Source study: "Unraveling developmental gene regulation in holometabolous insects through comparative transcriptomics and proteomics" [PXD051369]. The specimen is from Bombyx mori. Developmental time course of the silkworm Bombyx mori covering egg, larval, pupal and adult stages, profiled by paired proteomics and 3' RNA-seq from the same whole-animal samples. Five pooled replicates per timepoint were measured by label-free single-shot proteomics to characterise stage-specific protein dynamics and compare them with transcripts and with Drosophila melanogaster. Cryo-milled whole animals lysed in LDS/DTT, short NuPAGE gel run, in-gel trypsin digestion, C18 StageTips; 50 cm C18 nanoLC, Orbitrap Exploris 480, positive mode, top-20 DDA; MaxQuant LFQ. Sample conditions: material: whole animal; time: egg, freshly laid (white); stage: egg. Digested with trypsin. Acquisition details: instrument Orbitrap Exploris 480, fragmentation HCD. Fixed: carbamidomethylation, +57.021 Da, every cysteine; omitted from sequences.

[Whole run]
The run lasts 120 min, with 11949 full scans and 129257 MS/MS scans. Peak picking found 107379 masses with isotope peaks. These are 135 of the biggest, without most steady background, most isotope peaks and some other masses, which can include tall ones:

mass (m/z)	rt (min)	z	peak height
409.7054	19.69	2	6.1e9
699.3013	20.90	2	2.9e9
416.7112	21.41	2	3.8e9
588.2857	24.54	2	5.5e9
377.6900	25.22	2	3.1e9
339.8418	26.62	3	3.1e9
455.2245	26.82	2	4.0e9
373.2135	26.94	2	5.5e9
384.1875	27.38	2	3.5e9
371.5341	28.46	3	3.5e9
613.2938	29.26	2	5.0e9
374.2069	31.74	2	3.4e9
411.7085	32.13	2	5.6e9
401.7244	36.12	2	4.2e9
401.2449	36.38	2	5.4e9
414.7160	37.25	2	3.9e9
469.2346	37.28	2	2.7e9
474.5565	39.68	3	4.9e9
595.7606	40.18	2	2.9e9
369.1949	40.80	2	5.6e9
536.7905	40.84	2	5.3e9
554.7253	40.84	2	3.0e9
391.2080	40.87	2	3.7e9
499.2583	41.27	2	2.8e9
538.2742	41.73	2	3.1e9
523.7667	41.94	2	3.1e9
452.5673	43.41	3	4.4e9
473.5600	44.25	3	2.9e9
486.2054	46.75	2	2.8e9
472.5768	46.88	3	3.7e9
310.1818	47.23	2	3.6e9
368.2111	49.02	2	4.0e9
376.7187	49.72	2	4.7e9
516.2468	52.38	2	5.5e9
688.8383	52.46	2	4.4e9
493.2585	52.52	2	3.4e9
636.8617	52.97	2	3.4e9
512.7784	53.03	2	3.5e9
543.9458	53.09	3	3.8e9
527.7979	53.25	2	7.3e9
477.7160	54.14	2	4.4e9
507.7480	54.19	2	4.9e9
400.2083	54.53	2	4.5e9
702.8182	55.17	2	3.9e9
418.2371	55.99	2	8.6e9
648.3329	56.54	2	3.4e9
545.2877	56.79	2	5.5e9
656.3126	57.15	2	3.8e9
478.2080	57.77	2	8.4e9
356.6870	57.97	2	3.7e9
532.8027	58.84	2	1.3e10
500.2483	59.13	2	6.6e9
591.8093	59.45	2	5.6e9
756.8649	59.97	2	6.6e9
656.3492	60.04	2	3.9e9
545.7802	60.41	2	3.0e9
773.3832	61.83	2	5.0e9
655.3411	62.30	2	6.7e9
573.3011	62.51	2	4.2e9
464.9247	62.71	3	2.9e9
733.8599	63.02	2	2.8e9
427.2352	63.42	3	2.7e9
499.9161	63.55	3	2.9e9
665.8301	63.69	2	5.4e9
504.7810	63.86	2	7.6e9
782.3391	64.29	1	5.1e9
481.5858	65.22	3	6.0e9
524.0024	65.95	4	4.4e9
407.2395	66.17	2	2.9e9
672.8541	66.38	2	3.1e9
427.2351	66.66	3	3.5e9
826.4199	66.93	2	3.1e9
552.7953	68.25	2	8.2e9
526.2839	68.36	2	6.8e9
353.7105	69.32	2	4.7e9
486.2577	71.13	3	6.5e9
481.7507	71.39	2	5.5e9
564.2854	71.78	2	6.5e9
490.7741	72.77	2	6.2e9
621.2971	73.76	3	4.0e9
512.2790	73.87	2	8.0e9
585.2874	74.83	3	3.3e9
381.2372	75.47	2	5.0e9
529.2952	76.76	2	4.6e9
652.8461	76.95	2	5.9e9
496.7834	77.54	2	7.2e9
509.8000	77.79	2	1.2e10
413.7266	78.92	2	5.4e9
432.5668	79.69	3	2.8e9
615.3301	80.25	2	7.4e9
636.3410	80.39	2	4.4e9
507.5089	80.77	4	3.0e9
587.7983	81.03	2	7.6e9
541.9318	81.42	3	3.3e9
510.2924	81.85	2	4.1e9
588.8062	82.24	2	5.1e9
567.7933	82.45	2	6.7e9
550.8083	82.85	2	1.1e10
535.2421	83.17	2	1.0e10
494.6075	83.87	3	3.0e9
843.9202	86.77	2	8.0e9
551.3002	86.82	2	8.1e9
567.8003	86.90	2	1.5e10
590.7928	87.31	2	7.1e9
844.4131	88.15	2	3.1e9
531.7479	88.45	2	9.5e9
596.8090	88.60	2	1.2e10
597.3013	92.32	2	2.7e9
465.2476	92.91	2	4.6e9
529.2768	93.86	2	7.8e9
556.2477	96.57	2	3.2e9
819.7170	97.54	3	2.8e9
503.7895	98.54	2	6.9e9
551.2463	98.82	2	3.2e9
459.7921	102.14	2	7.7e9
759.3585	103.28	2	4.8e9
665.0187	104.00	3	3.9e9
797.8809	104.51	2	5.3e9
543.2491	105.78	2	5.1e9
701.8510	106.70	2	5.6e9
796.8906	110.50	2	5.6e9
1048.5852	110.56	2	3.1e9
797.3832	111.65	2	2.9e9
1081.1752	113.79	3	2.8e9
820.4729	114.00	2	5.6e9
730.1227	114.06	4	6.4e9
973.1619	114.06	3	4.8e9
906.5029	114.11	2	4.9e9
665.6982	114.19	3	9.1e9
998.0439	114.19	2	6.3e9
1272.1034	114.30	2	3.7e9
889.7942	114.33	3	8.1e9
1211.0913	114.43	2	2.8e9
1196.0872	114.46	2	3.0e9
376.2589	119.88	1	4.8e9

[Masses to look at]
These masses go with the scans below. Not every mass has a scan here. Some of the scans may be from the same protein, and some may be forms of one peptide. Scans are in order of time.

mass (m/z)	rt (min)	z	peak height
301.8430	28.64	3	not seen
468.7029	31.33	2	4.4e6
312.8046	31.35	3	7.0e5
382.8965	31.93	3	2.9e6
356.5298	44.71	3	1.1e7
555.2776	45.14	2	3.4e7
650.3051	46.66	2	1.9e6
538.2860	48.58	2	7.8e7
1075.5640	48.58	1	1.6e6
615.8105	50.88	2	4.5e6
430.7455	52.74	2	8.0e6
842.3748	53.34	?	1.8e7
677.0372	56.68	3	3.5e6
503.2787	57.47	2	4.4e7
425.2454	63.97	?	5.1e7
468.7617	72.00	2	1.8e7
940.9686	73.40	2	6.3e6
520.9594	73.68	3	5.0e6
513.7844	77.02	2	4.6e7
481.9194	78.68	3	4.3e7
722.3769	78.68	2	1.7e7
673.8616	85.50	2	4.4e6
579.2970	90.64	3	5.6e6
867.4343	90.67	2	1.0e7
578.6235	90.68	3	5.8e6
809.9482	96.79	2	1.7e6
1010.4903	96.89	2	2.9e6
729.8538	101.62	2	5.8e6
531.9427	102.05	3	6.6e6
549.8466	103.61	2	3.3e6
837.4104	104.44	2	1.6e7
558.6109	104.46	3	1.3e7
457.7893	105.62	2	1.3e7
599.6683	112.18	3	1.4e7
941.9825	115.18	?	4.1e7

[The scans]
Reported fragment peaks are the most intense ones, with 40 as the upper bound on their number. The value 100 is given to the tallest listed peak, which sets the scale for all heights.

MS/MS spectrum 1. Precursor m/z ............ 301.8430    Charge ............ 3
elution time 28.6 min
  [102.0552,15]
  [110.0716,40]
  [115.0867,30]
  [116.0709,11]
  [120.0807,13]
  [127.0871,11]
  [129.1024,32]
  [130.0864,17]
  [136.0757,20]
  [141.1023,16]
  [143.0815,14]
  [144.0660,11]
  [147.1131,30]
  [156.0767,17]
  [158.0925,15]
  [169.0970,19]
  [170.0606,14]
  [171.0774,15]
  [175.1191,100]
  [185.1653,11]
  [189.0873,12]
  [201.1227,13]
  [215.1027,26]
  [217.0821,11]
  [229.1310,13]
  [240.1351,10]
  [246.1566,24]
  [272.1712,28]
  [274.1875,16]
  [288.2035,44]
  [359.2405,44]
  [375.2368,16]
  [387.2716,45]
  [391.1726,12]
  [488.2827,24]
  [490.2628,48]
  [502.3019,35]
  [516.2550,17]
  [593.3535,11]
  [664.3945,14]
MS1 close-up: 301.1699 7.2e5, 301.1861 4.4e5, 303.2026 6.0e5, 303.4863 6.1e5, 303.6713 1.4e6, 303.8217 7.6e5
Possible peptides:
  AAPAALHPR, near certain, 99%
Fragment matches:
  110.0716 H immonium
  115.0867 a2
  143.0815 b2
  158.0925 y1-NH3
  175.1191 y1
  240.1351 b3
  272.1712 y2
  593.3535 y5
  664.3945 y6

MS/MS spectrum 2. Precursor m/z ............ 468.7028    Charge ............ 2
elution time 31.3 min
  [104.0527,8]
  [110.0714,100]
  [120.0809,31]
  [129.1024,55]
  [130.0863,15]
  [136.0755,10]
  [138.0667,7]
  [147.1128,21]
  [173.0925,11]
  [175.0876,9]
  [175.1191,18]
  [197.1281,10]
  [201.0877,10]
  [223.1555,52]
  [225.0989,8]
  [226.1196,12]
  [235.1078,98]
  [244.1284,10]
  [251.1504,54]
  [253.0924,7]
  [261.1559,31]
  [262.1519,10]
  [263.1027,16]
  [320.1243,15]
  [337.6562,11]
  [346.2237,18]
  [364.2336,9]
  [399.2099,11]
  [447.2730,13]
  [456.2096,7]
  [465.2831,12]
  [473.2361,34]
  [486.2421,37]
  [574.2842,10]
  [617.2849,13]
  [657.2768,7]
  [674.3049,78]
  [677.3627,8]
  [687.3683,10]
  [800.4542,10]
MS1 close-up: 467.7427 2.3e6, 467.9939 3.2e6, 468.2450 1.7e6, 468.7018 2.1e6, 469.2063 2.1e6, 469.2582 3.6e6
Possible peptides:
  DFGMSHSR, near certain, 99%
Fragment matches:
  104.0527 M immonium
  110.0714 H immonium
  120.0809 F immonium
  175.1191 y1
  225.0989 internal SH
  235.1078 a2
  262.1519 y2
  263.1027 b2
  320.1243 b3
  337.6562 y6^2+
  399.2099 y3
  486.2421 y4
  617.2849 y5
  657.2768 y6-NH3
  674.3049 y6
Further peaks fit a co-eluting peptide: HLLTPDNK, 2+, precursor 469.26. Ions: y1 147.1128, b2 251.1504, y2 261.1559, b3 364.2336, b4 465.2831, y4 473.2361, y5 574.2842, b6 677.3627, y6 687.3683, y7 800.4542

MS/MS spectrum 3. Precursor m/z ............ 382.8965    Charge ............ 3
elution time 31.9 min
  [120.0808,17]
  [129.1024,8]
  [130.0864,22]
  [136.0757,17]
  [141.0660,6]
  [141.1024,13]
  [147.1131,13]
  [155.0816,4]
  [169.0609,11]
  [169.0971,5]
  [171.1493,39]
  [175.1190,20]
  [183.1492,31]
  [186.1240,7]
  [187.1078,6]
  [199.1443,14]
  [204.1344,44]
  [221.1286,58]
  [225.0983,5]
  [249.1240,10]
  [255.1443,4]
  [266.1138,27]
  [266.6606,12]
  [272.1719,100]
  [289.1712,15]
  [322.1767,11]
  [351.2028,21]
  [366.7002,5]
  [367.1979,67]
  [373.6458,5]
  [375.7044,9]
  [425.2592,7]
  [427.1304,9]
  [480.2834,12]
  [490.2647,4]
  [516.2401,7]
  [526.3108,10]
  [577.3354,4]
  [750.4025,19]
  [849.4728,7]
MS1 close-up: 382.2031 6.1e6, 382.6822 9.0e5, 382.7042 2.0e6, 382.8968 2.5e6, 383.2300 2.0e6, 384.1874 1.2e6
Possible peptides:
  VVVVSHTHIR, near certain, 99%
Fragment matches:
  171.1493 a2
  175.1190 y1
  199.1443 b2
  255.1443 y4-NH3^2+
  366.7002 y6-H2O^2+
  375.7044 y6^2+
  425.2592 y3
  526.3108 y4
  750.4025 y6
  849.4728 y7

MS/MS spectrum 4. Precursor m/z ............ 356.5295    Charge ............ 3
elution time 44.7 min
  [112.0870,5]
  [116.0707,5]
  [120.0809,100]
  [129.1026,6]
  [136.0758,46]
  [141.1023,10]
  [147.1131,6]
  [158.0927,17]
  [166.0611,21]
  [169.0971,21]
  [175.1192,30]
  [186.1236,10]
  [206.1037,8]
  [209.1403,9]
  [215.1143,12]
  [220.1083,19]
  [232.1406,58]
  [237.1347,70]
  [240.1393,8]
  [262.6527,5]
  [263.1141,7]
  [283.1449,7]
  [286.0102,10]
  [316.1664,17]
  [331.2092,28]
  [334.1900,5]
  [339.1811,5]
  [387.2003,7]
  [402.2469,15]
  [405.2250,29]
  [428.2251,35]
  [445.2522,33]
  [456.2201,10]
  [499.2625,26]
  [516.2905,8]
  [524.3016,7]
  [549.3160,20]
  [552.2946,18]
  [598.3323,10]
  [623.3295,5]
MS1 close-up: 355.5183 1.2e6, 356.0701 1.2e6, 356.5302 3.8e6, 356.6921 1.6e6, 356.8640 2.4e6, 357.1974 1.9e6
Possible peptides:
  VHPAFANVGR, near certain, 99%
Fragment matches:
  112.0870 R-NH3 immonium
  120.0809 F immonium
  141.1023 internal PA-CO
  158.0927 y1-NH3
  169.0971 internal PA
  175.1192 y1
  209.1403 a2
  215.1143 y2-NH3
  232.1406 y2
  237.1347 b2
  316.1664 internal PAF
  331.2092 y3
  334.1900 b3
  387.2003 internal PAFA
  405.2250 b4
  428.2251 y4-NH3
  445.2522 y4
  499.2625 y5-NH3
  516.2905 y5
  524.3016 a5
  552.2946 b5
  623.3295 b6

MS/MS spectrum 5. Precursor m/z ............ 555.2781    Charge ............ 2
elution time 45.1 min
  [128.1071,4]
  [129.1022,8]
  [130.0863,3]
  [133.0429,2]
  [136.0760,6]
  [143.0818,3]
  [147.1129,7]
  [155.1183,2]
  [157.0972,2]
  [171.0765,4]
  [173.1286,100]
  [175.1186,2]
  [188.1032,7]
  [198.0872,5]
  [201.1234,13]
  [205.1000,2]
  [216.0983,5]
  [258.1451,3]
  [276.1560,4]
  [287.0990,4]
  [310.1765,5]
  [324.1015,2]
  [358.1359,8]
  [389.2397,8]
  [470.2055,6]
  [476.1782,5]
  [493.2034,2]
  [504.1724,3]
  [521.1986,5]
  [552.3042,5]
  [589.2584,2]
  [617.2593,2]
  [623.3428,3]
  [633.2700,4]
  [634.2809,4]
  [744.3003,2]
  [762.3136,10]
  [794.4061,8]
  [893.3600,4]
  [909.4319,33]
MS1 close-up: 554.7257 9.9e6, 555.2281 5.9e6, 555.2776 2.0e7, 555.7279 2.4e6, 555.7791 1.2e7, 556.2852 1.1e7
Possible peptides:
  TVDGNAYLEK, near certain, 99%
Fragment matches:
  129.1022 y1-H2O
  130.0863 y1-NH3
  136.0760 Y immonium
  147.1129 y1
  173.1286 a2
  201.1234 b2
  258.1451 y2-H2O
  276.1560 y2
  287.0990 internal DGN
  358.1359 internal DGNA
  389.2397 y3
  552.3042 y4
  623.3428 y5
  794.4061 y7
  909.4319 y8
Further peaks fit a co-eluting peptide: NTMEYCYK, 2+, precursor 554.73. Ions: b2 216.0983, y2 310.1765, y3 470.2055, b4 476.1782, y4 633.2700, y5 762.3136, y6 893.3600

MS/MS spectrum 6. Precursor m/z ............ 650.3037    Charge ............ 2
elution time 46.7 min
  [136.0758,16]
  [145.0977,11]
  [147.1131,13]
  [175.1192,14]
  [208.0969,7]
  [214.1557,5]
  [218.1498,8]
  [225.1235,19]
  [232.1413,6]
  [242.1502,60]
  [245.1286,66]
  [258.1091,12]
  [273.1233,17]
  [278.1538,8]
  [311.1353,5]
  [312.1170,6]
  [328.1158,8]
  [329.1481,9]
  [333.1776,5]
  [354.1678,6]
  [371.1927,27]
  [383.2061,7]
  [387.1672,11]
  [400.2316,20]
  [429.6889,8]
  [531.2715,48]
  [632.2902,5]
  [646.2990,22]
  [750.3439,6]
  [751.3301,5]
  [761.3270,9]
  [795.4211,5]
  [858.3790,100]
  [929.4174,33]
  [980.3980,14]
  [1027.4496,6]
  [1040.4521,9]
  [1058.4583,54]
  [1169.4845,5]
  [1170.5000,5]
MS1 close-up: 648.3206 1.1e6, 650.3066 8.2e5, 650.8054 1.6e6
Possible peptides:
  LQEAPDDMPAGR, near certain, 99%
Fragment matches:
  175.1192 y1
  214.1557 a2
  225.1235 b2-NH3
  232.1413 y2
  242.1502 b2
  258.1091 internal QE
  311.1353 internal QEA-H2O
  328.1158 internal PDD
  329.1481 internal QEA
  354.1678 b3-NH3
  371.1927 b3
  383.2061 y4-NH3
  400.2316 y4
  429.6889 y8^2+
  531.2715 y5
  646.2990 y6
  751.3301 b7-H2O
  761.3270 y7
  858.3790 y8
  929.4174 y9
  980.3980 b9-NH3
  1040.4521 y10-H2O
  1058.4583 y10
  1169.4845 y11-NH3

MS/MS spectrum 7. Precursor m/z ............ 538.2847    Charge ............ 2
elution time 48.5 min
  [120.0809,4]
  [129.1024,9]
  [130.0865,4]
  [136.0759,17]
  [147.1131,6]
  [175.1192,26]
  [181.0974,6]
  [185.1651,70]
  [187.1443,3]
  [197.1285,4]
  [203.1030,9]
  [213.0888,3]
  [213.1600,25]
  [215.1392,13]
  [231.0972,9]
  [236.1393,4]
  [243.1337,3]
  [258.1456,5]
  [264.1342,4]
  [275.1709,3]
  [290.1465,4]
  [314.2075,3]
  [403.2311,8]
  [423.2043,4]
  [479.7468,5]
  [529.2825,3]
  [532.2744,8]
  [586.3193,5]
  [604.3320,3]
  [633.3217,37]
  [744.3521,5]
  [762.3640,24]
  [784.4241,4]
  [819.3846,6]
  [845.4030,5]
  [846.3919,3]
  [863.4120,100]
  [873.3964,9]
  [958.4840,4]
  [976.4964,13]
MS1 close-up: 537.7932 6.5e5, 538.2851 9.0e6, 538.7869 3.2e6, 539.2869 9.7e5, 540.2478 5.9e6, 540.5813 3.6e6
Possible peptides:
  VLTETEIDR, near certain, 99%
Fragment matches:
  175.1192 y1
  185.1651 a2
  187.1443 internal LT-CO
  197.1285 internal LT-H2O
  203.1030 internal TE-CO
  213.0888 internal TE-H2O
  213.1600 b2
  215.1392 internal LT
  231.0972 internal TE
  243.1337 internal EI
  290.1465 y2
  314.2075 b3
  403.2311 y3
  423.2043 y7-H2O^2+
  479.7468 y8-H2O^2+
  529.2825 precursor-H2O^2+
  532.2744 y4
  633.3217 y5
  744.3521 y6-H2O
  762.3640 y6
  845.4030 y7-H2O
  846.3919 y7-NH3
  863.4120 y7
  958.4840 y8-H2O
  976.4964 y8

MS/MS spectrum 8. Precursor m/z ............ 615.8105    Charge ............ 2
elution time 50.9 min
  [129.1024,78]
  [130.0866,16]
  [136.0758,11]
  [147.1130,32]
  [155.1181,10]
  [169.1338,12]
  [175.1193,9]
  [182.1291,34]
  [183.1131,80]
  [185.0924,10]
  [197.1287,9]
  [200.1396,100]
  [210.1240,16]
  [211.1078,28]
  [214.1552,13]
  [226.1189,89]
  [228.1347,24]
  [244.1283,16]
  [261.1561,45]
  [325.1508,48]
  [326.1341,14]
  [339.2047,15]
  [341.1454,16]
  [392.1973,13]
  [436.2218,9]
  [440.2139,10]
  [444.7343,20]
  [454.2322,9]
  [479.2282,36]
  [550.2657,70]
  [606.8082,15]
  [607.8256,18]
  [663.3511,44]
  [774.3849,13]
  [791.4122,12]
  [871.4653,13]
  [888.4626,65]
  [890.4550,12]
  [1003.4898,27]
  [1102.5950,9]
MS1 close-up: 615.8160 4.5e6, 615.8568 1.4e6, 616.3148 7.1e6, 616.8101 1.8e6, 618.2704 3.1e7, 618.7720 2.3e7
Possible peptides:
  QVDPQIASMNK, near certain, 99%
Fragment matches:
  129.1024 y1-H2O
  130.0866 y1-NH3
  147.1130 y1
  200.1396 a2
  210.1240 b2-H2O
  211.1078 b2-NH3
  226.1189 internal PQ
  228.1347 b2
  244.1283 y2-NH3
  261.1561 y2
  325.1508 b3-H2O
  326.1341 b3-NH3
  339.2047 internal PQI
  341.1454 internal DPQ
  392.1973 y3
  436.2218 y8-NH3^2+
  440.2139 b4
  444.7343 y8^2+
  454.2322 internal DPQI
  479.2282 y4
  550.2657 y5
  606.8082 precursor-H2O^2+
  663.3511 y6
  774.3849 y7-NH3
  791.4122 y7
  888.4626 y8
  1003.4898 y9

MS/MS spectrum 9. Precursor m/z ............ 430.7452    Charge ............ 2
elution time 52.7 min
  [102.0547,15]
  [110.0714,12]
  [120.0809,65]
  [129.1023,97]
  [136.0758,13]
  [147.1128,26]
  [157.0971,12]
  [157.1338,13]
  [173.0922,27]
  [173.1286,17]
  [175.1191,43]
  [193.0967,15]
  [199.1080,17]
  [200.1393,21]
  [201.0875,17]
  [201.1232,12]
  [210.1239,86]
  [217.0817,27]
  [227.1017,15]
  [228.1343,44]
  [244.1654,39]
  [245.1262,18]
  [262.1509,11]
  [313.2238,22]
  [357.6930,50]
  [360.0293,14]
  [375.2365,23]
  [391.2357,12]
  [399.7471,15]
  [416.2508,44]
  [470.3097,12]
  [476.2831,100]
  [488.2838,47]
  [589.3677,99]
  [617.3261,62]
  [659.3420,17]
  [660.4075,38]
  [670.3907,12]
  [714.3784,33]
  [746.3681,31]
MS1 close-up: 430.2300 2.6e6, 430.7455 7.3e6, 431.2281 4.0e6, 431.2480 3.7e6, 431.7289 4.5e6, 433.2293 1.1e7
Possible peptides: none found

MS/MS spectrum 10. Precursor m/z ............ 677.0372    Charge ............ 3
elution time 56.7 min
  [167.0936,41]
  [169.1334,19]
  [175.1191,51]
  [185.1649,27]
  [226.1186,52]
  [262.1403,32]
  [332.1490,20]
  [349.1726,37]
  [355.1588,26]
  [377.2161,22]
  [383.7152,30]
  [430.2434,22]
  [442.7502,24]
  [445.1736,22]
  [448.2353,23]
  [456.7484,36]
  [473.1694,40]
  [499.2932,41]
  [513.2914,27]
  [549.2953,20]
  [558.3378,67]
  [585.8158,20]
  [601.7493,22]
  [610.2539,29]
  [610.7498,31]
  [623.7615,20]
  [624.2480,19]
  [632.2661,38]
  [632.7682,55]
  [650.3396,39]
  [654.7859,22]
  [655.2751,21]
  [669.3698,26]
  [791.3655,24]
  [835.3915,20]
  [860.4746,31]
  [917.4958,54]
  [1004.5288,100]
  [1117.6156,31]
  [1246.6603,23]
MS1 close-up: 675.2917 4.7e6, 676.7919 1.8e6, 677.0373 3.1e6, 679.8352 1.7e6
Possible peptides:
  RTATKPQEISGPITSLSDK, near certain, 99%
Fragment matches:
  226.1186 internal PQ
  262.1403 y2
  332.1490 y3-NH3
  349.1726 y3
  383.7152 b7-NH3^2+
  430.2434 b4
  448.2353 b8-NH3^2+
  456.7484 b8^2+
  513.2914 b9^2+
  549.2953 y5
  558.3378 b5
  650.3396 y6
  860.4746 y8
  917.4958 y9
  1004.5288 y10
  1117.6156 y11
  1246.6603 y12

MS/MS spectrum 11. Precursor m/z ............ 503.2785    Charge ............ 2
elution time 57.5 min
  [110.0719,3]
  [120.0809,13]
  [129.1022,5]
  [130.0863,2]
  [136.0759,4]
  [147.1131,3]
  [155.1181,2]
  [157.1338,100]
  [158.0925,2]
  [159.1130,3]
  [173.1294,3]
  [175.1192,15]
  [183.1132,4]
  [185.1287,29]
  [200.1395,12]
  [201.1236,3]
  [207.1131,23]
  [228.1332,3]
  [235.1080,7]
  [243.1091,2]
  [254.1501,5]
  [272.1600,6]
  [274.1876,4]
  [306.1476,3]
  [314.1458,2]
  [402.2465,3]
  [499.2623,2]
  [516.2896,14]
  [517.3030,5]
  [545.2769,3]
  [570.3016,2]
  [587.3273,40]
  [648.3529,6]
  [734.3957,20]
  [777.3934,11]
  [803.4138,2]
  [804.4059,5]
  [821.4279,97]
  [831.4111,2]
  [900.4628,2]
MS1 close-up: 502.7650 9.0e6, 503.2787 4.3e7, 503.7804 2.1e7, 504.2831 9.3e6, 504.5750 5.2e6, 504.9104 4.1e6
Possible peptides:
  AISFANQVR, near certain, 99%
Fragment matches:
  120.0809 F immonium
  157.1338 a2
  158.0925 y1-NH3
  173.1294 internal IS-CO
  175.1192 y1
  183.1132 internal IS-H2O
  185.1287 b2
  200.1395 internal QV-CO
  201.1236 internal IS
  207.1131 internal SF-CO
  228.1332 internal QV
  235.1080 internal SF
  243.1091 internal NQ
  254.1501 b3-H2O
  272.1600 b3
  274.1876 y2
  306.1476 internal SFA
  314.1458 internal ANQ
  402.2465 y3
  499.2623 y4-NH3
  516.2896 y4
  570.3016 y5-NH3
  587.3273 y5
  734.3957 y6
  803.4138 y7-H2O
  804.4059 y7-NH3
  821.4279 y7

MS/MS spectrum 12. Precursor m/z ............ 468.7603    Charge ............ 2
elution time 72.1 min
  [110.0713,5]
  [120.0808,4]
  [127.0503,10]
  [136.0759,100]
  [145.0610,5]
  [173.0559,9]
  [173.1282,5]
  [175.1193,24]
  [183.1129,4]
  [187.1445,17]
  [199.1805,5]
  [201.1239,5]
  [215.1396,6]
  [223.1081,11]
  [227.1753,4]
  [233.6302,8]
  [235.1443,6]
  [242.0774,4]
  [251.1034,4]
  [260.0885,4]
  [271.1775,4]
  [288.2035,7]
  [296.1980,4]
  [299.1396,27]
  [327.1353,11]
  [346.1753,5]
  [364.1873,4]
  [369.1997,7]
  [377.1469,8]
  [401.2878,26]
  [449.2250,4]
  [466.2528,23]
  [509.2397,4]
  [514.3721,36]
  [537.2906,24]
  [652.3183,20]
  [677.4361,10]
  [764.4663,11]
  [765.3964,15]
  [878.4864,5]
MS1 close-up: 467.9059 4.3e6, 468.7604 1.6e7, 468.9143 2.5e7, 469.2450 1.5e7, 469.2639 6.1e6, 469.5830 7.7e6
Possible peptides:
  GDSYIILR, near certain, 99%
Fragment matches:
  136.0759 Y immonium
  145.0610 a2
  173.0559 b2
  175.1193 y1
  199.1805 internal II-CO
  223.1081 internal SY-CO
  227.1753 internal II
  242.0774 b3-H2O
  251.1034 internal SY
  260.0885 b3
  271.1775 y2-NH3
  288.2035 y2
  346.1753 internal SYI-H2O
  364.1873 internal SYI
  401.2878 y3
  514.3721 y4
  677.4361 y5
  764.4663 y6
Further peaks fit a co-eluting peptide: YYVTIIDAPGHR, 3+, precursor 468.91. Ions: b2 327.1353, y3 369.1997, y4 466.2528, y5 537.2906, y6 652.3183, y7 765.3964, y8 878.4864

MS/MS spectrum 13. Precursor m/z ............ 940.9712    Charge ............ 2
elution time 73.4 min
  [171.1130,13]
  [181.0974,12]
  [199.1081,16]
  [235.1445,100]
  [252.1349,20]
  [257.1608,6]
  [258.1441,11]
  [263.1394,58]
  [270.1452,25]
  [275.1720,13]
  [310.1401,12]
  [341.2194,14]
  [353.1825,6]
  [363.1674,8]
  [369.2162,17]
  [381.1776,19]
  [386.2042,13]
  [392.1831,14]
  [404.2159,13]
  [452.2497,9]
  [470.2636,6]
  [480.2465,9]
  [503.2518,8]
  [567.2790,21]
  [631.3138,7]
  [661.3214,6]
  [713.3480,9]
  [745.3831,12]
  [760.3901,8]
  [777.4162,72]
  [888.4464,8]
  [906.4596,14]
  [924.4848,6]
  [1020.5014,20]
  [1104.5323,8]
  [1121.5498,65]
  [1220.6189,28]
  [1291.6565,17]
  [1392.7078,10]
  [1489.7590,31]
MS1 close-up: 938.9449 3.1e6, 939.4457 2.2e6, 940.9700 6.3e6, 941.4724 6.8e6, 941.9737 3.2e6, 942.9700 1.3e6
Possible peptides:
  YVEPTAVTNEPLYEQK, near certain, 99%
Fragment matches:
  171.1130 internal AV
  181.0974 internal PT-H2O
  199.1081 internal PT
  235.1445 a2
  252.1349 internal PTA-H2O
  257.1608 y2-H2O
  258.1441 y2-NH3
  263.1394 b2
  270.1452 internal PTA
  275.1720 y2
  369.2162 internal PTAV
  386.2042 y3-H2O
  392.1831 b3
  404.2159 y3
  470.2636 internal PTAVT
  503.2518 internal EPLY
  567.2790 y4
  631.3138 internal PLYEQ
  661.3214 b6
  745.3831 y13^2+
  760.3901 b7
  777.4162 y6
  888.4464 y7-H2O
  906.4596 y7
  1020.5014 y8
  1104.5323 b10
  1121.5498 y9
  1220.6189 y10
  1291.6565 y11
  1392.7078 y12
  1489.7590 y13

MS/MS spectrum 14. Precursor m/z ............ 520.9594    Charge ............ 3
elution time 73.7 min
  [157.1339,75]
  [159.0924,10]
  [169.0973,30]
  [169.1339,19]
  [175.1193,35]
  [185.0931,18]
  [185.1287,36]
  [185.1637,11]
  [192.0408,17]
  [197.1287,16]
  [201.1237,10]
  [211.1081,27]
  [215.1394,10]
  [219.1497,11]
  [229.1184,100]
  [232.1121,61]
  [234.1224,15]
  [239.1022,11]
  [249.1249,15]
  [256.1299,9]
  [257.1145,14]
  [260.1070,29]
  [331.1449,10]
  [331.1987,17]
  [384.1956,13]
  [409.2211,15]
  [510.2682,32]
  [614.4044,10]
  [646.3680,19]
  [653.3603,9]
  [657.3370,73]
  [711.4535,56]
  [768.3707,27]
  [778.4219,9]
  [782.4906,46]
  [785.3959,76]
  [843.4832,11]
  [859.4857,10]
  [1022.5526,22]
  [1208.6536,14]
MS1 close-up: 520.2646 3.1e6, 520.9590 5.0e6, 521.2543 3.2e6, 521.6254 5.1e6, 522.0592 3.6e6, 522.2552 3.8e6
Possible peptides:
  AIAPSVYENLDIKK, very likely, 85%
  anything else, long shot, 15%
Fragment matches:
  157.1339 a2
  185.1287 b2
  653.3603 y11^2+
  859.4857 y7
  1022.5526 y8
  1208.6536 y10

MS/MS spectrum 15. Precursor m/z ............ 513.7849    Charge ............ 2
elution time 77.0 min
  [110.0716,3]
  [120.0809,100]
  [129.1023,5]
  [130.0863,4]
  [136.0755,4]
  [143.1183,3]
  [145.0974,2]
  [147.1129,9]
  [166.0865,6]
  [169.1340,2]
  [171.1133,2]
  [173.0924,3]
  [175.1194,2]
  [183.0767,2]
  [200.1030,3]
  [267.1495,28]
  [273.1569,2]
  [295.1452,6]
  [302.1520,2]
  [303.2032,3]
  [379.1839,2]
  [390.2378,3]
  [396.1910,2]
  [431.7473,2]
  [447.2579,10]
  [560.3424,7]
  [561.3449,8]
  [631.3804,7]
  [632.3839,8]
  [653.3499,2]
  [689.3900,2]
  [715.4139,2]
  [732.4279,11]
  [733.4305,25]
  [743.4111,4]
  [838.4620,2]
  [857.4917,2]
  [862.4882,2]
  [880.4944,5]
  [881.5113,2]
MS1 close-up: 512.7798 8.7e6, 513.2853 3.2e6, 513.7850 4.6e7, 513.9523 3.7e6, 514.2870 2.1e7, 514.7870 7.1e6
Possible peptides:
  FFTALGSGVK, near certain, 99%
Fragment matches:
  120.0809 F immonium
  129.1023 y1-H2O
  130.0863 y1-NH3
  143.1183 internal LG-CO
  145.0974 internal TA-CO
  147.1129 y1
  171.1133 internal LG
  173.0924 internal TA
  267.1495 a2
  295.1452 b2
  303.2032 y3
  390.2378 y4
  396.1910 b3
  447.2579 y5
  560.3424 y6
  631.3804 y7
  732.4279 y8

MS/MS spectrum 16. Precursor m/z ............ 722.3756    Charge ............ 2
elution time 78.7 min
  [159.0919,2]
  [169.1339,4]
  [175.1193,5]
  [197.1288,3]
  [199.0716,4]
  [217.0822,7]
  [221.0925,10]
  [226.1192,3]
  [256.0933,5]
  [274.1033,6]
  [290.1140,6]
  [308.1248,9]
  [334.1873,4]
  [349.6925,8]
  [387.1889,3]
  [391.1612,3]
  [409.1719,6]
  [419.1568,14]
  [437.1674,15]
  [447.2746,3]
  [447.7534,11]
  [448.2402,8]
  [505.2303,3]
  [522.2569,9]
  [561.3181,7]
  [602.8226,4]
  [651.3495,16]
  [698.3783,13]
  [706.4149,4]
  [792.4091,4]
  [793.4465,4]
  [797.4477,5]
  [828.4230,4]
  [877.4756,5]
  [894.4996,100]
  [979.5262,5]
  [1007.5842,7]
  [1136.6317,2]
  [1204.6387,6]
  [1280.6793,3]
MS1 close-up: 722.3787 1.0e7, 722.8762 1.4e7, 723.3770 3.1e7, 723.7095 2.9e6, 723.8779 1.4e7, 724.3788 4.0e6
Possible peptides:
  YGSEIPVHILCR, near certain, 99%
Fragment matches:
  169.1339 internal PV-CO
  175.1193 y1
  197.1288 internal PV
  199.0716 internal SE-H2O
  217.0822 internal SE
  221.0925 b2
  256.0933 internal GSE-H2O
  274.1033 internal GSE
  290.1140 b3-H2O
  308.1248 b3
  334.1873 internal PVH
  387.1889 internal GSEI
  409.1719 a4
  419.1568 b4-H2O
  437.1674 b4
  447.2746 internal IPVH
  447.7534 y7^2+
  561.3181 y4
  698.3783 y5
  797.4477 y6
  877.4756 y7-NH3
  894.4996 y7
  1007.5842 y8
  1136.6317 y9
  1280.6793 y11

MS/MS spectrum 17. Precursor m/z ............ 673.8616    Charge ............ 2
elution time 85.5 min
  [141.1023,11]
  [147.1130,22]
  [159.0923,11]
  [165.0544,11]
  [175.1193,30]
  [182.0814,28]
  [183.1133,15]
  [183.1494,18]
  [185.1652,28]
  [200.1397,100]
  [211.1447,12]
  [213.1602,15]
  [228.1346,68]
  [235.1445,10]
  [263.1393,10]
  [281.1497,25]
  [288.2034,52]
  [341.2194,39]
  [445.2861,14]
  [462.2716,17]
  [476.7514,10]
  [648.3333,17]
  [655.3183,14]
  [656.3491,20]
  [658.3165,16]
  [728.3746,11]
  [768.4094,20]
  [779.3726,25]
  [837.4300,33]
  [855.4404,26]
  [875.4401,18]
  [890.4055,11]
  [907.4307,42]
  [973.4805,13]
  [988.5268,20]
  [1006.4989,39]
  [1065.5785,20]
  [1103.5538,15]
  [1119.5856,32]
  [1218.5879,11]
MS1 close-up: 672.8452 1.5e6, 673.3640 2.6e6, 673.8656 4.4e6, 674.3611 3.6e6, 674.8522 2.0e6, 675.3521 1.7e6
Possible peptides:
  NILVQMSSADIR, near certain, 99%
Fragment matches:
  175.1193 y1
  185.1652 internal LV-CO
  200.1397 a2
  213.1602 internal LV
  228.1346 b2
  288.2034 y2
  341.2194 b3
  648.3333 y6
  768.4094 b7-H2O
  779.3726 y7
  855.4404 b8-H2O
  890.4055 y8-NH3
  907.4307 y8
  1006.4989 y9
  1119.5856 y10

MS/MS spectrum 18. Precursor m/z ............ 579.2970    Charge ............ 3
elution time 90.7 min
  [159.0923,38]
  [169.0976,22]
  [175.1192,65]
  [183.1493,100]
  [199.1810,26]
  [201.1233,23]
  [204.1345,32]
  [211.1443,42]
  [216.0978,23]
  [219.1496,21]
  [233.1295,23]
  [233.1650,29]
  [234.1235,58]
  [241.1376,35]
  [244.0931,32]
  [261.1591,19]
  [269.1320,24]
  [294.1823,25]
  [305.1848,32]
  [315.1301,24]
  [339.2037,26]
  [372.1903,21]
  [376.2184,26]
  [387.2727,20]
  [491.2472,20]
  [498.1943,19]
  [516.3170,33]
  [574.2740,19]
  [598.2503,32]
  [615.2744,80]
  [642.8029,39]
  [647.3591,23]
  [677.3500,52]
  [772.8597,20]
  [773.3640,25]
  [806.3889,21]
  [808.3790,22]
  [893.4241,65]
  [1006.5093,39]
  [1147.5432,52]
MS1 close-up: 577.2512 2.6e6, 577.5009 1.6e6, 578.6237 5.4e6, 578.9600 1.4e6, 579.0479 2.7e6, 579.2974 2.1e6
Possible peptides:
  NEASNVILSEVSDATGK via the M+2 peak, very likely, 90%
Fragment matches:
  204.1345 y2
  216.0978 a2
  244.0931 b2
  305.1848 y3
  315.1301 b3
  372.1903 internal ASNV
  376.2184 y4
  491.2472 y5
  498.1943 b5-H2O
  598.2503 b6-NH3
  615.2744 b6
  677.3500 y7
  806.3889 y8
  893.4241 y9
  1006.5093 y10

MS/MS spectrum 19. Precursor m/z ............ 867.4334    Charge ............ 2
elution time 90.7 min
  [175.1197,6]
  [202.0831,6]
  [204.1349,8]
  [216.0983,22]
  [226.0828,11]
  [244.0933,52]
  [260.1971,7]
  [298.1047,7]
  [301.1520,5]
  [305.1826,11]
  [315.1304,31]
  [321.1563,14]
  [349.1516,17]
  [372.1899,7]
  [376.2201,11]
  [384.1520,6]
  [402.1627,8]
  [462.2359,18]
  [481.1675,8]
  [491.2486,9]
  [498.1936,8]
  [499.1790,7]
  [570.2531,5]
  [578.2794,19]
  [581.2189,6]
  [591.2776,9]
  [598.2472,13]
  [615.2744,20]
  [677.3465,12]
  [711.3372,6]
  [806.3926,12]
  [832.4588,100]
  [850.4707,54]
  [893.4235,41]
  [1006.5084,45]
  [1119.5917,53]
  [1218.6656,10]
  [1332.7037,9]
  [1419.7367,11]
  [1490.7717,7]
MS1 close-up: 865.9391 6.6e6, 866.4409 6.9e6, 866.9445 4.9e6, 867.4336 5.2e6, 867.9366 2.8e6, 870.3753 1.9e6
Possible peptides:
  NEASNVILSEVSDATGK, near certain, 99%
Fragment matches:
  202.0831 internal SN
  204.1349 y2
  216.0983 a2
  226.0828 b2-H2O
  244.0933 b2
  298.1047 b3-NH3
  301.1520 internal SNV
  305.1826 y3
  315.1304 b3
  372.1899 internal ASNV
  376.2201 y4
  384.1520 b4-H2O
  402.1627 b4
  491.2486 y5
  498.1936 b5-H2O
  499.1790 b5-NH3
  578.2794 y6
  598.2472 b6-NH3
  615.2744 b6
  677.3465 y7
  711.3372 b7-NH3
  806.3926 y8
  893.4235 y9
  1006.5084 y10
  1119.5917 y11
  1218.6656 y12
  1332.7037 y13
  1419.7367 y14
  1490.7717 y15

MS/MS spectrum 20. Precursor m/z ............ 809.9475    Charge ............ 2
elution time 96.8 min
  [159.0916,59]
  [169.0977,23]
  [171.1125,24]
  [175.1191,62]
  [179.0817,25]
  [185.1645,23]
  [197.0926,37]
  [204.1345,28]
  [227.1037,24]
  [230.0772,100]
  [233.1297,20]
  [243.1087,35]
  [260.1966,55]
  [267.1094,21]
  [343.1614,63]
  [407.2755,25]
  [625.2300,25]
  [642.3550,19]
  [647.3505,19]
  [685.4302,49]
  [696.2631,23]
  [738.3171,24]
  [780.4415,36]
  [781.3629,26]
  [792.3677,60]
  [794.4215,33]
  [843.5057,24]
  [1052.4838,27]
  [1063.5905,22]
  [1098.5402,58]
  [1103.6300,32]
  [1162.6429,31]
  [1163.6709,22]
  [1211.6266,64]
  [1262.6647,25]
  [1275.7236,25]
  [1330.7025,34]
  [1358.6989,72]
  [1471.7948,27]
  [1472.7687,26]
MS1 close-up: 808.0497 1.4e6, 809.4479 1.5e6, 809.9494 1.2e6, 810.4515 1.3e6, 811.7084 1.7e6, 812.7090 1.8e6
Possible peptides:
  DNLLVEREELFLK via the M+1 peak, near certain, 99%
Fragment matches:
  230.0772 b2
  260.1966 y2
  343.1614 b3
  1063.5905 y8
  1098.5402 b9
  1162.6429 y9
  1211.6266 b10
  1275.7236 y10
  1330.7025 a11
  1358.6989 b11
  1471.7948 b12

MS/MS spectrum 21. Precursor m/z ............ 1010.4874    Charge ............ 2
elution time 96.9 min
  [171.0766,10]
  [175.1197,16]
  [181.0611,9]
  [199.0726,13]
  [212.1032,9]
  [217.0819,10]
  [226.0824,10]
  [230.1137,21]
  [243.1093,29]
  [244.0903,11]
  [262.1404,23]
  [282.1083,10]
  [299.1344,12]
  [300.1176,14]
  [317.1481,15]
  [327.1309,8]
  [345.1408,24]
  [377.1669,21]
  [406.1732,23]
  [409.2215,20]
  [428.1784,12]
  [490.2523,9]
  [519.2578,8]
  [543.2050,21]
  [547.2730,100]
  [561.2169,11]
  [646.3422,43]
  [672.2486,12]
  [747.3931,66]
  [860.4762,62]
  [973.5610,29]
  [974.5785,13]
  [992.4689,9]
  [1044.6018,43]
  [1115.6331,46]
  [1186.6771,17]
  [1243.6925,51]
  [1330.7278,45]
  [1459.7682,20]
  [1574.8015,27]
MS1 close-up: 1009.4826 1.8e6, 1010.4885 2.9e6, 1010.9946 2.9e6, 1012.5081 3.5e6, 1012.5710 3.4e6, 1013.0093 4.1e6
Possible peptides:
  ESTQDESGAAAILTVGLDDK, near certain, 99%
Fragment matches:
  199.0726 b2-H2O
  212.1032 internal TQ-H2O
  217.0819 b2
  230.1137 internal TQ
  262.1404 y2
  299.1344 internal STQ-H2O
  300.1176 b3-H2O
  317.1481 internal STQ
  327.1309 internal TQD-H2O
  345.1408 internal TQD
  377.1669 y3
  428.1784 b4-H2O
  490.2523 y4
  543.2050 b5-H2O
  547.2730 y5
  561.2169 b5
  646.3422 y6
  672.2486 b6-H2O
  747.3931 y7
  860.4762 y8
  973.5610 y9
  1044.6018 y10
  1115.6331 y11
  1186.6771 y12
  1243.6925 y13
  1330.7278 y14
  1459.7682 y15
  1574.8015 y16

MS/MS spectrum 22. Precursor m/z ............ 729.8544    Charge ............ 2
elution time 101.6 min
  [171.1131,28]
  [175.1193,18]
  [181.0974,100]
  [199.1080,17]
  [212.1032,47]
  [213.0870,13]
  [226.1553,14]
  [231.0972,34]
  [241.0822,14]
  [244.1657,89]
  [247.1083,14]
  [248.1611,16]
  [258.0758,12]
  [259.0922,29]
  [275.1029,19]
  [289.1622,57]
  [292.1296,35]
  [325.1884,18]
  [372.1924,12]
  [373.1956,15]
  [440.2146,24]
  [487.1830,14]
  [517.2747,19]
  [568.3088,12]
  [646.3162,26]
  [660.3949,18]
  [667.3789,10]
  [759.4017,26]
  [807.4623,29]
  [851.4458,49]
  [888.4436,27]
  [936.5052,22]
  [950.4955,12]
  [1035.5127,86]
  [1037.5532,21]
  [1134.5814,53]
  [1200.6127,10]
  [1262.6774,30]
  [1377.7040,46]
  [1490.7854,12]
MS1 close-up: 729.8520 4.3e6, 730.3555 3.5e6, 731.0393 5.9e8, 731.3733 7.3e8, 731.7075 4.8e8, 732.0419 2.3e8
Possible peptides:
  EEYTEFADLLTK, near certain, 99%
Fragment matches:
  231.0972 a2
  241.0822 b2-H2O
  248.1611 y2
  259.0922 b2
  660.3949 y6
  807.4623 y7
  936.5052 y8
  1037.5532 y9
  1200.6127 y10

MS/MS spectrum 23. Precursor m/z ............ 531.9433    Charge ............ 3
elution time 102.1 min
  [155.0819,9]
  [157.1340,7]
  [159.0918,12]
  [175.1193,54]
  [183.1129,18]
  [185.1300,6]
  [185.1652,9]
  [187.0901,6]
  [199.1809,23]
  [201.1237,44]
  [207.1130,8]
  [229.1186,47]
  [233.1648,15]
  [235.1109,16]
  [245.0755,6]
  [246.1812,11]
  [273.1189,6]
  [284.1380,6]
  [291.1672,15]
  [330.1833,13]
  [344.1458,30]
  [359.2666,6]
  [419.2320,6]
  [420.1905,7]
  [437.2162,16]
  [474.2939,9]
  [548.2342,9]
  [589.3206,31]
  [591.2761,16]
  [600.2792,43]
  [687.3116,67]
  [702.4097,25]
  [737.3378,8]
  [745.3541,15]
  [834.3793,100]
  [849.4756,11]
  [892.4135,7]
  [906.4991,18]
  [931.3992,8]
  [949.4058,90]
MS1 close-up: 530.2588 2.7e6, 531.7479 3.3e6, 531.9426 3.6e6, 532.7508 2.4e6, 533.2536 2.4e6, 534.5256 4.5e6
Possible peptides:
  AKDEFPGFIDDLVK, near certain, 99%
Fragment matches:
  183.1129 b2-NH3
  246.1812 y2
  359.2666 y3
  474.2939 y4
  589.3206 y5
  591.2761 b5
  702.4097 y6
  745.3541 b7
  849.4756 y7
  892.4135 b8
  906.4991 y8
Further peaks fit a co-eluting peptide: IDFSYFDR, 2+, precursor 531.75. Ions: y1 175.1193, b2 229.1186, y3 437.2162, y4 600.2792, y5 687.3116, y6 834.3793, y7 949.4058

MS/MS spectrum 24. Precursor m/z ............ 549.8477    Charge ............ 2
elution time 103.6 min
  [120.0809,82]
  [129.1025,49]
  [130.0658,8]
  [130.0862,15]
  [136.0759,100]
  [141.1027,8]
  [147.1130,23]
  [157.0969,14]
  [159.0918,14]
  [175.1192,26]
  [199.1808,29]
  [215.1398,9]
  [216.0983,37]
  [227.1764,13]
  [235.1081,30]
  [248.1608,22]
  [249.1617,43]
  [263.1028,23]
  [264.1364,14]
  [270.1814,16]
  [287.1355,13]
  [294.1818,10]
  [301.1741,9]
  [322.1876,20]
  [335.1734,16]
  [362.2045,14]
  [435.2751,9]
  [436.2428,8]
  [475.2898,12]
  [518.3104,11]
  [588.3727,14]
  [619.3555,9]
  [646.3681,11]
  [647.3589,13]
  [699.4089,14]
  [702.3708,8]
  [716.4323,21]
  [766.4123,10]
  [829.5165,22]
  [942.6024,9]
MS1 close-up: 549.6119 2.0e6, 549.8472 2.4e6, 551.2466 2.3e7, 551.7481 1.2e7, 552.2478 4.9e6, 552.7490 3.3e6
Possible peptides:
  GVLLQLLGGTK, near certain, 99%
Fragment matches:
  129.1025 a2
  130.0862 y1-NH3
  147.1130 y1
  157.0969 b2
  216.0983 internal GGT
  248.1608 y2
  270.1814 b3
  362.2045 y4
  475.2898 y5
  588.3727 y6
  699.4089 y7-NH3
  716.4323 y7
  829.5165 y8
  942.6024 y9

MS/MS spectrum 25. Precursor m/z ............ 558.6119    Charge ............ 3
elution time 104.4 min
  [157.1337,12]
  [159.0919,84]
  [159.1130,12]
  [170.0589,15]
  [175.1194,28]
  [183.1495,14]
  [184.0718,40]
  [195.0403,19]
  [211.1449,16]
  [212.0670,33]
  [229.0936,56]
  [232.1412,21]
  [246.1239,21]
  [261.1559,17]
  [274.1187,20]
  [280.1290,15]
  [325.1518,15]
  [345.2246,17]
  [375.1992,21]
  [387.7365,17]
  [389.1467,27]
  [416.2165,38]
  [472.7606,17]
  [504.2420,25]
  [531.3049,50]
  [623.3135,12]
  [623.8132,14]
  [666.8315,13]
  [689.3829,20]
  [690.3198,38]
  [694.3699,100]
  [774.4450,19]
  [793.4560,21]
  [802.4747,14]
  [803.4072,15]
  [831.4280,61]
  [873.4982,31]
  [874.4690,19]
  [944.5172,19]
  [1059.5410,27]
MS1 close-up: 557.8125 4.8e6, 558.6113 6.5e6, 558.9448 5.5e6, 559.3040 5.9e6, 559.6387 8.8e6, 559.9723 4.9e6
Possible peptides:
  NNLSWDIHYWIGR, near certain, 99%
Fragment matches:
  159.0919 W immonium
  175.1194 y1
  212.0670 b2-NH3
  229.0936 b2
  232.1412 y2
  246.1239 internal SW-CO
  274.1187 internal SW
  325.1518 b3-NH3
  345.2246 y3
  389.1467 internal SWD
  416.2165 y6^2+
  472.7606 y7^2+
  531.3049 y4
  623.3135 y9^2+
  623.8132 y9^2+ isotope
  666.8315 y10^2+
  694.3699 y5
  831.4280 y6
  944.5172 y7
  1059.5410 y8

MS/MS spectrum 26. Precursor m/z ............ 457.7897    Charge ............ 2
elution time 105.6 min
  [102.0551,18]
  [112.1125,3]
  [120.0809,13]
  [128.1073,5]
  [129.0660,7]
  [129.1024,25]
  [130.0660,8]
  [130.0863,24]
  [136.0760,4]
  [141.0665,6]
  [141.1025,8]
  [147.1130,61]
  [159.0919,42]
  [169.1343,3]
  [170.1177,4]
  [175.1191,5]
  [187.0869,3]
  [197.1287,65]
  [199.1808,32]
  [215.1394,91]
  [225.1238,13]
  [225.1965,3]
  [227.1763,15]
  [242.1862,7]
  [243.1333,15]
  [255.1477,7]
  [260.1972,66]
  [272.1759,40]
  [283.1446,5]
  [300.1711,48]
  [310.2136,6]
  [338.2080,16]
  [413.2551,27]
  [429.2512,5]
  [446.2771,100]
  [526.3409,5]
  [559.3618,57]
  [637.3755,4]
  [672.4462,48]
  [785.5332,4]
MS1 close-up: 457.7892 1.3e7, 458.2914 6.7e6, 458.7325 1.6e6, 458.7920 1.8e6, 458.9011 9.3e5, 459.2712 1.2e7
Possible peptides:
  ELLIWLK, near certain, 99%
Fragment matches:
  102.0551 a1
  129.1024 y1-H2O
  130.0863 y1-NH3
  147.1130 y1
  159.0919 W immonium
  199.1808 internal LL-CO
  215.1394 a2
  225.1238 b2-H2O
  227.1763 internal LL
  242.1862 y2-H2O
  243.1333 b2
  260.1972 y2
  272.1759 internal IW-CO
  300.1711 internal IW
  338.2080 b3-H2O
  413.2551 internal LIW
  429.2512 y3-NH3
  446.2771 y3
  526.3409 internal LLIW
  559.3618 y4
  637.3755 b5-H2O
  672.4462 y5
  785.5332 y6

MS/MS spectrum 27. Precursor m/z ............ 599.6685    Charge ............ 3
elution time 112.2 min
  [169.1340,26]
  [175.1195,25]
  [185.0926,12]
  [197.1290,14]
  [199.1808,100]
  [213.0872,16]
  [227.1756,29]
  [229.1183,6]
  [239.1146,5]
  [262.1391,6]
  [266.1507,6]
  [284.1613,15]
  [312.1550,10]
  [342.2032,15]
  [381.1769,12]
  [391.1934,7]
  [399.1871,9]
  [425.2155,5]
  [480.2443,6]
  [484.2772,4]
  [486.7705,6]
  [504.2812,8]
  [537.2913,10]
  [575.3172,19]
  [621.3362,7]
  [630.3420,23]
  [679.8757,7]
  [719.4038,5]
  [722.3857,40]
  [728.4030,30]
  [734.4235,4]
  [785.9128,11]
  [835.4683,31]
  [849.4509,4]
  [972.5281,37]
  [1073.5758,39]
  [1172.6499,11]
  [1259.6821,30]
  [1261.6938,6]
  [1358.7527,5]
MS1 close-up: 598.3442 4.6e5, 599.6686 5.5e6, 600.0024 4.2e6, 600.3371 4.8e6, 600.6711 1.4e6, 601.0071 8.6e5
Possible peptides:
  LLDPVSVTHLFALTDR, near certain, 99%
Fragment matches:
  169.1340 internal PV-CO
  175.1195 y1
  185.0926 internal DP-CO
  197.1290 internal PV
  199.1808 a2
  213.0872 internal DP
  227.1756 b2
  229.1183 internal LD
  239.1146 internal TH
  266.1507 internal PVS-H2O
  284.1613 internal PVS
  312.1550 internal DPV
  342.2032 b3
  391.1934 y3
  399.1871 internal DPVS
  425.2155 internal SVTH
  484.2772 internal PVSVT
  486.7705 y8^2+
  504.2812 y4
  537.2913 y9^2+
  575.3172 y5
  621.3362 y11-H2O^2+
  630.3420 y11^2+
  679.8757 y12^2+
  719.4038 y13-H2O^2+
  722.3857 y6
  728.4030 y13^2+
  785.9128 y14^2+
  835.4683 y7
  972.5281 y8
  1073.5758 y9
  1172.6499 y10
  1259.6821 y11
  1358.7527 y12

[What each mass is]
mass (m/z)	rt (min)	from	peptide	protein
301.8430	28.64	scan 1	AAPAALHPR	DNA replication licensing factor MCM4 (A0A8R2M3X2)
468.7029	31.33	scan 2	DFGMSHSR	Gelsolin-like domain-containing protein (A0A8R2HNI6)
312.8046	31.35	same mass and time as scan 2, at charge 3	DFGMSHSR	Gelsolin-like domain-containing protein (A0A8R2HNI6)
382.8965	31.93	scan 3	VVVVSHTHIR	DNA replication licensing factor MCM4 (A0A8R2M3X2)
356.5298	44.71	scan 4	VHPAFANVGR	Gelsolin-like domain-containing protein (A0A8R2HNI6)
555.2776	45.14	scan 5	TVDGNAYLEK	Proteasome subunit alpha type (Q1HPR1)
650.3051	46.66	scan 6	LQEAPDDMPAGR	DNA replication licensing factor MCM4 (A0A8R2M3X2)
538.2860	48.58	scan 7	VLTETEIDR	Proteasome subunit alpha type (Q1HPR1)
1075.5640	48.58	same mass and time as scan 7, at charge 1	VLTETEIDR	Proteasome subunit alpha type (Q1HPR1)
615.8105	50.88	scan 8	QVDPQIASMNK	Gelsolin-like domain-containing protein (A0A8R2HNI6)
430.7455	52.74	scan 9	unlabelled	-
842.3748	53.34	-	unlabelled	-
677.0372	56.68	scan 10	RTATKPQEISGPITSLSDK	Gelsolin-like domain-containing protein (A0A8R2HNI6)
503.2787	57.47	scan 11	AISFANQVR	Gelsolin-like domain-containing protein (A0A8R2HNI6)
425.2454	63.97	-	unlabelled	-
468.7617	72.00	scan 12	GDSYIILR	Gelsolin-like domain-containing protein (A0A8R2HNI6)
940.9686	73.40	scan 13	YVEPTAVTNEPLYEQK	DNA replication licensing factor MCM4 (A0A8R2M3X2)
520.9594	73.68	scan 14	AIAPSVYENLDIKK	DNA replication licensing factor MCM4 (A0A8R2M3X2)
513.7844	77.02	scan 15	FFTALGSGVK	Gelsolin-like domain-containing protein (A0A8R2HNI6)
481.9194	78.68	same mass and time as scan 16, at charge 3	YGSEIPVHILCR	Proteasome subunit alpha type (Q1HPR1)
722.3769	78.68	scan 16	YGSEIPVHILCR	Proteasome subunit alpha type (Q1HPR1)
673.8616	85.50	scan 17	NILVQMSSADIR	Eukaryotic translation initiation factor 3 subunit J (Q0ZB73)
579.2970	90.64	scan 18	NEASNVILSEVSDATGK via the M+2 peak	Gelsolin-like domain-containing protein (A0A8R2HNI6)
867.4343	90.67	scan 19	NEASNVILSEVSDATGK	Gelsolin-like domain-containing protein (A0A8R2HNI6)
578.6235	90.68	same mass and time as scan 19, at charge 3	NEASNVILSEVSDATGK	Gelsolin-like domain-containing protein (A0A8R2HNI6)
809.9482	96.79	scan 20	DNLLVEREELFLK via the M+1 peak	Ubiquitin-related modifier 1 homolog (Q1HQ10)
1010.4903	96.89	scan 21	ESTQDESGAAAILTVGLDDK	Gelsolin-like domain-containing protein (A0A8R2HNI6)
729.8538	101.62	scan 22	EEYTEFADLLTK	Eukaryotic translation initiation factor 3 subunit J (Q0ZB73)
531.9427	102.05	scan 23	AKDEFPGFIDDLVK	Eukaryotic translation initiation factor 3 subunit J (Q0ZB73)
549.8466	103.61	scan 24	GVLLQLLGGTK	DNA replication licensing factor MCM4 (A0A8R2M3X2)
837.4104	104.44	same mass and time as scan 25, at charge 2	NNLSWDIHYWIGR	Gelsolin-like domain-containing protein (A0A8R2HNI6)
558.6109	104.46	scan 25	NNLSWDIHYWIGR	Gelsolin-like domain-containing protein (A0A8R2HNI6)
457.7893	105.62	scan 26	ELLIWLK	Ubiquitin-related modifier 1 homolog (Q1HQ10)
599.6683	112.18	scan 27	LLDPVSVTHLFALTDR	Proteasome subunit alpha type (Q1HPR1)
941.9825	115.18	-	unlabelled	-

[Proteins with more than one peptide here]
- Scans 1, 3, 6, 13, 14 and 24: 6 peptides of DNA replication licensing factor MCM4 (A0A8R2M3X2). These scans cover residues 171-186, 343-354, 385-393, 453-477 and 843-852 of its 854 residues.
- Scans 2, 4, 8, 10, 11, 12, 15, 18, 19, 21 and 25: 10 peptides of Gelsolin-like domain-containing protein (A0A8R2HNI6). These scans cover residues 19-37, 45-54, 82-89, 96-128, 192-202, 230-238, 263-272, 290-306 and 392-399 of its 401 residues.
- Scans 5, 7, 16 and 27: 4 peptides of Proteasome subunit alpha type (732998, Q1HPR1). These scans cover residues 60-75, 105-116, 172-181 and 229-237 of its 246 residues.
- Scans 17, 22 and 23: 3 peptides of Eukaryotic translation initiation factor 3 subunit J (Q0ZB73). These scans cover residues 138-149 and 156-181 of its 241 residues.
- Scans 20 and 26: 2 peptides of Ubiquitin-related modifier 1 homolog (Q1HQ10). These scans cover residues 48-67 of its 109 residues.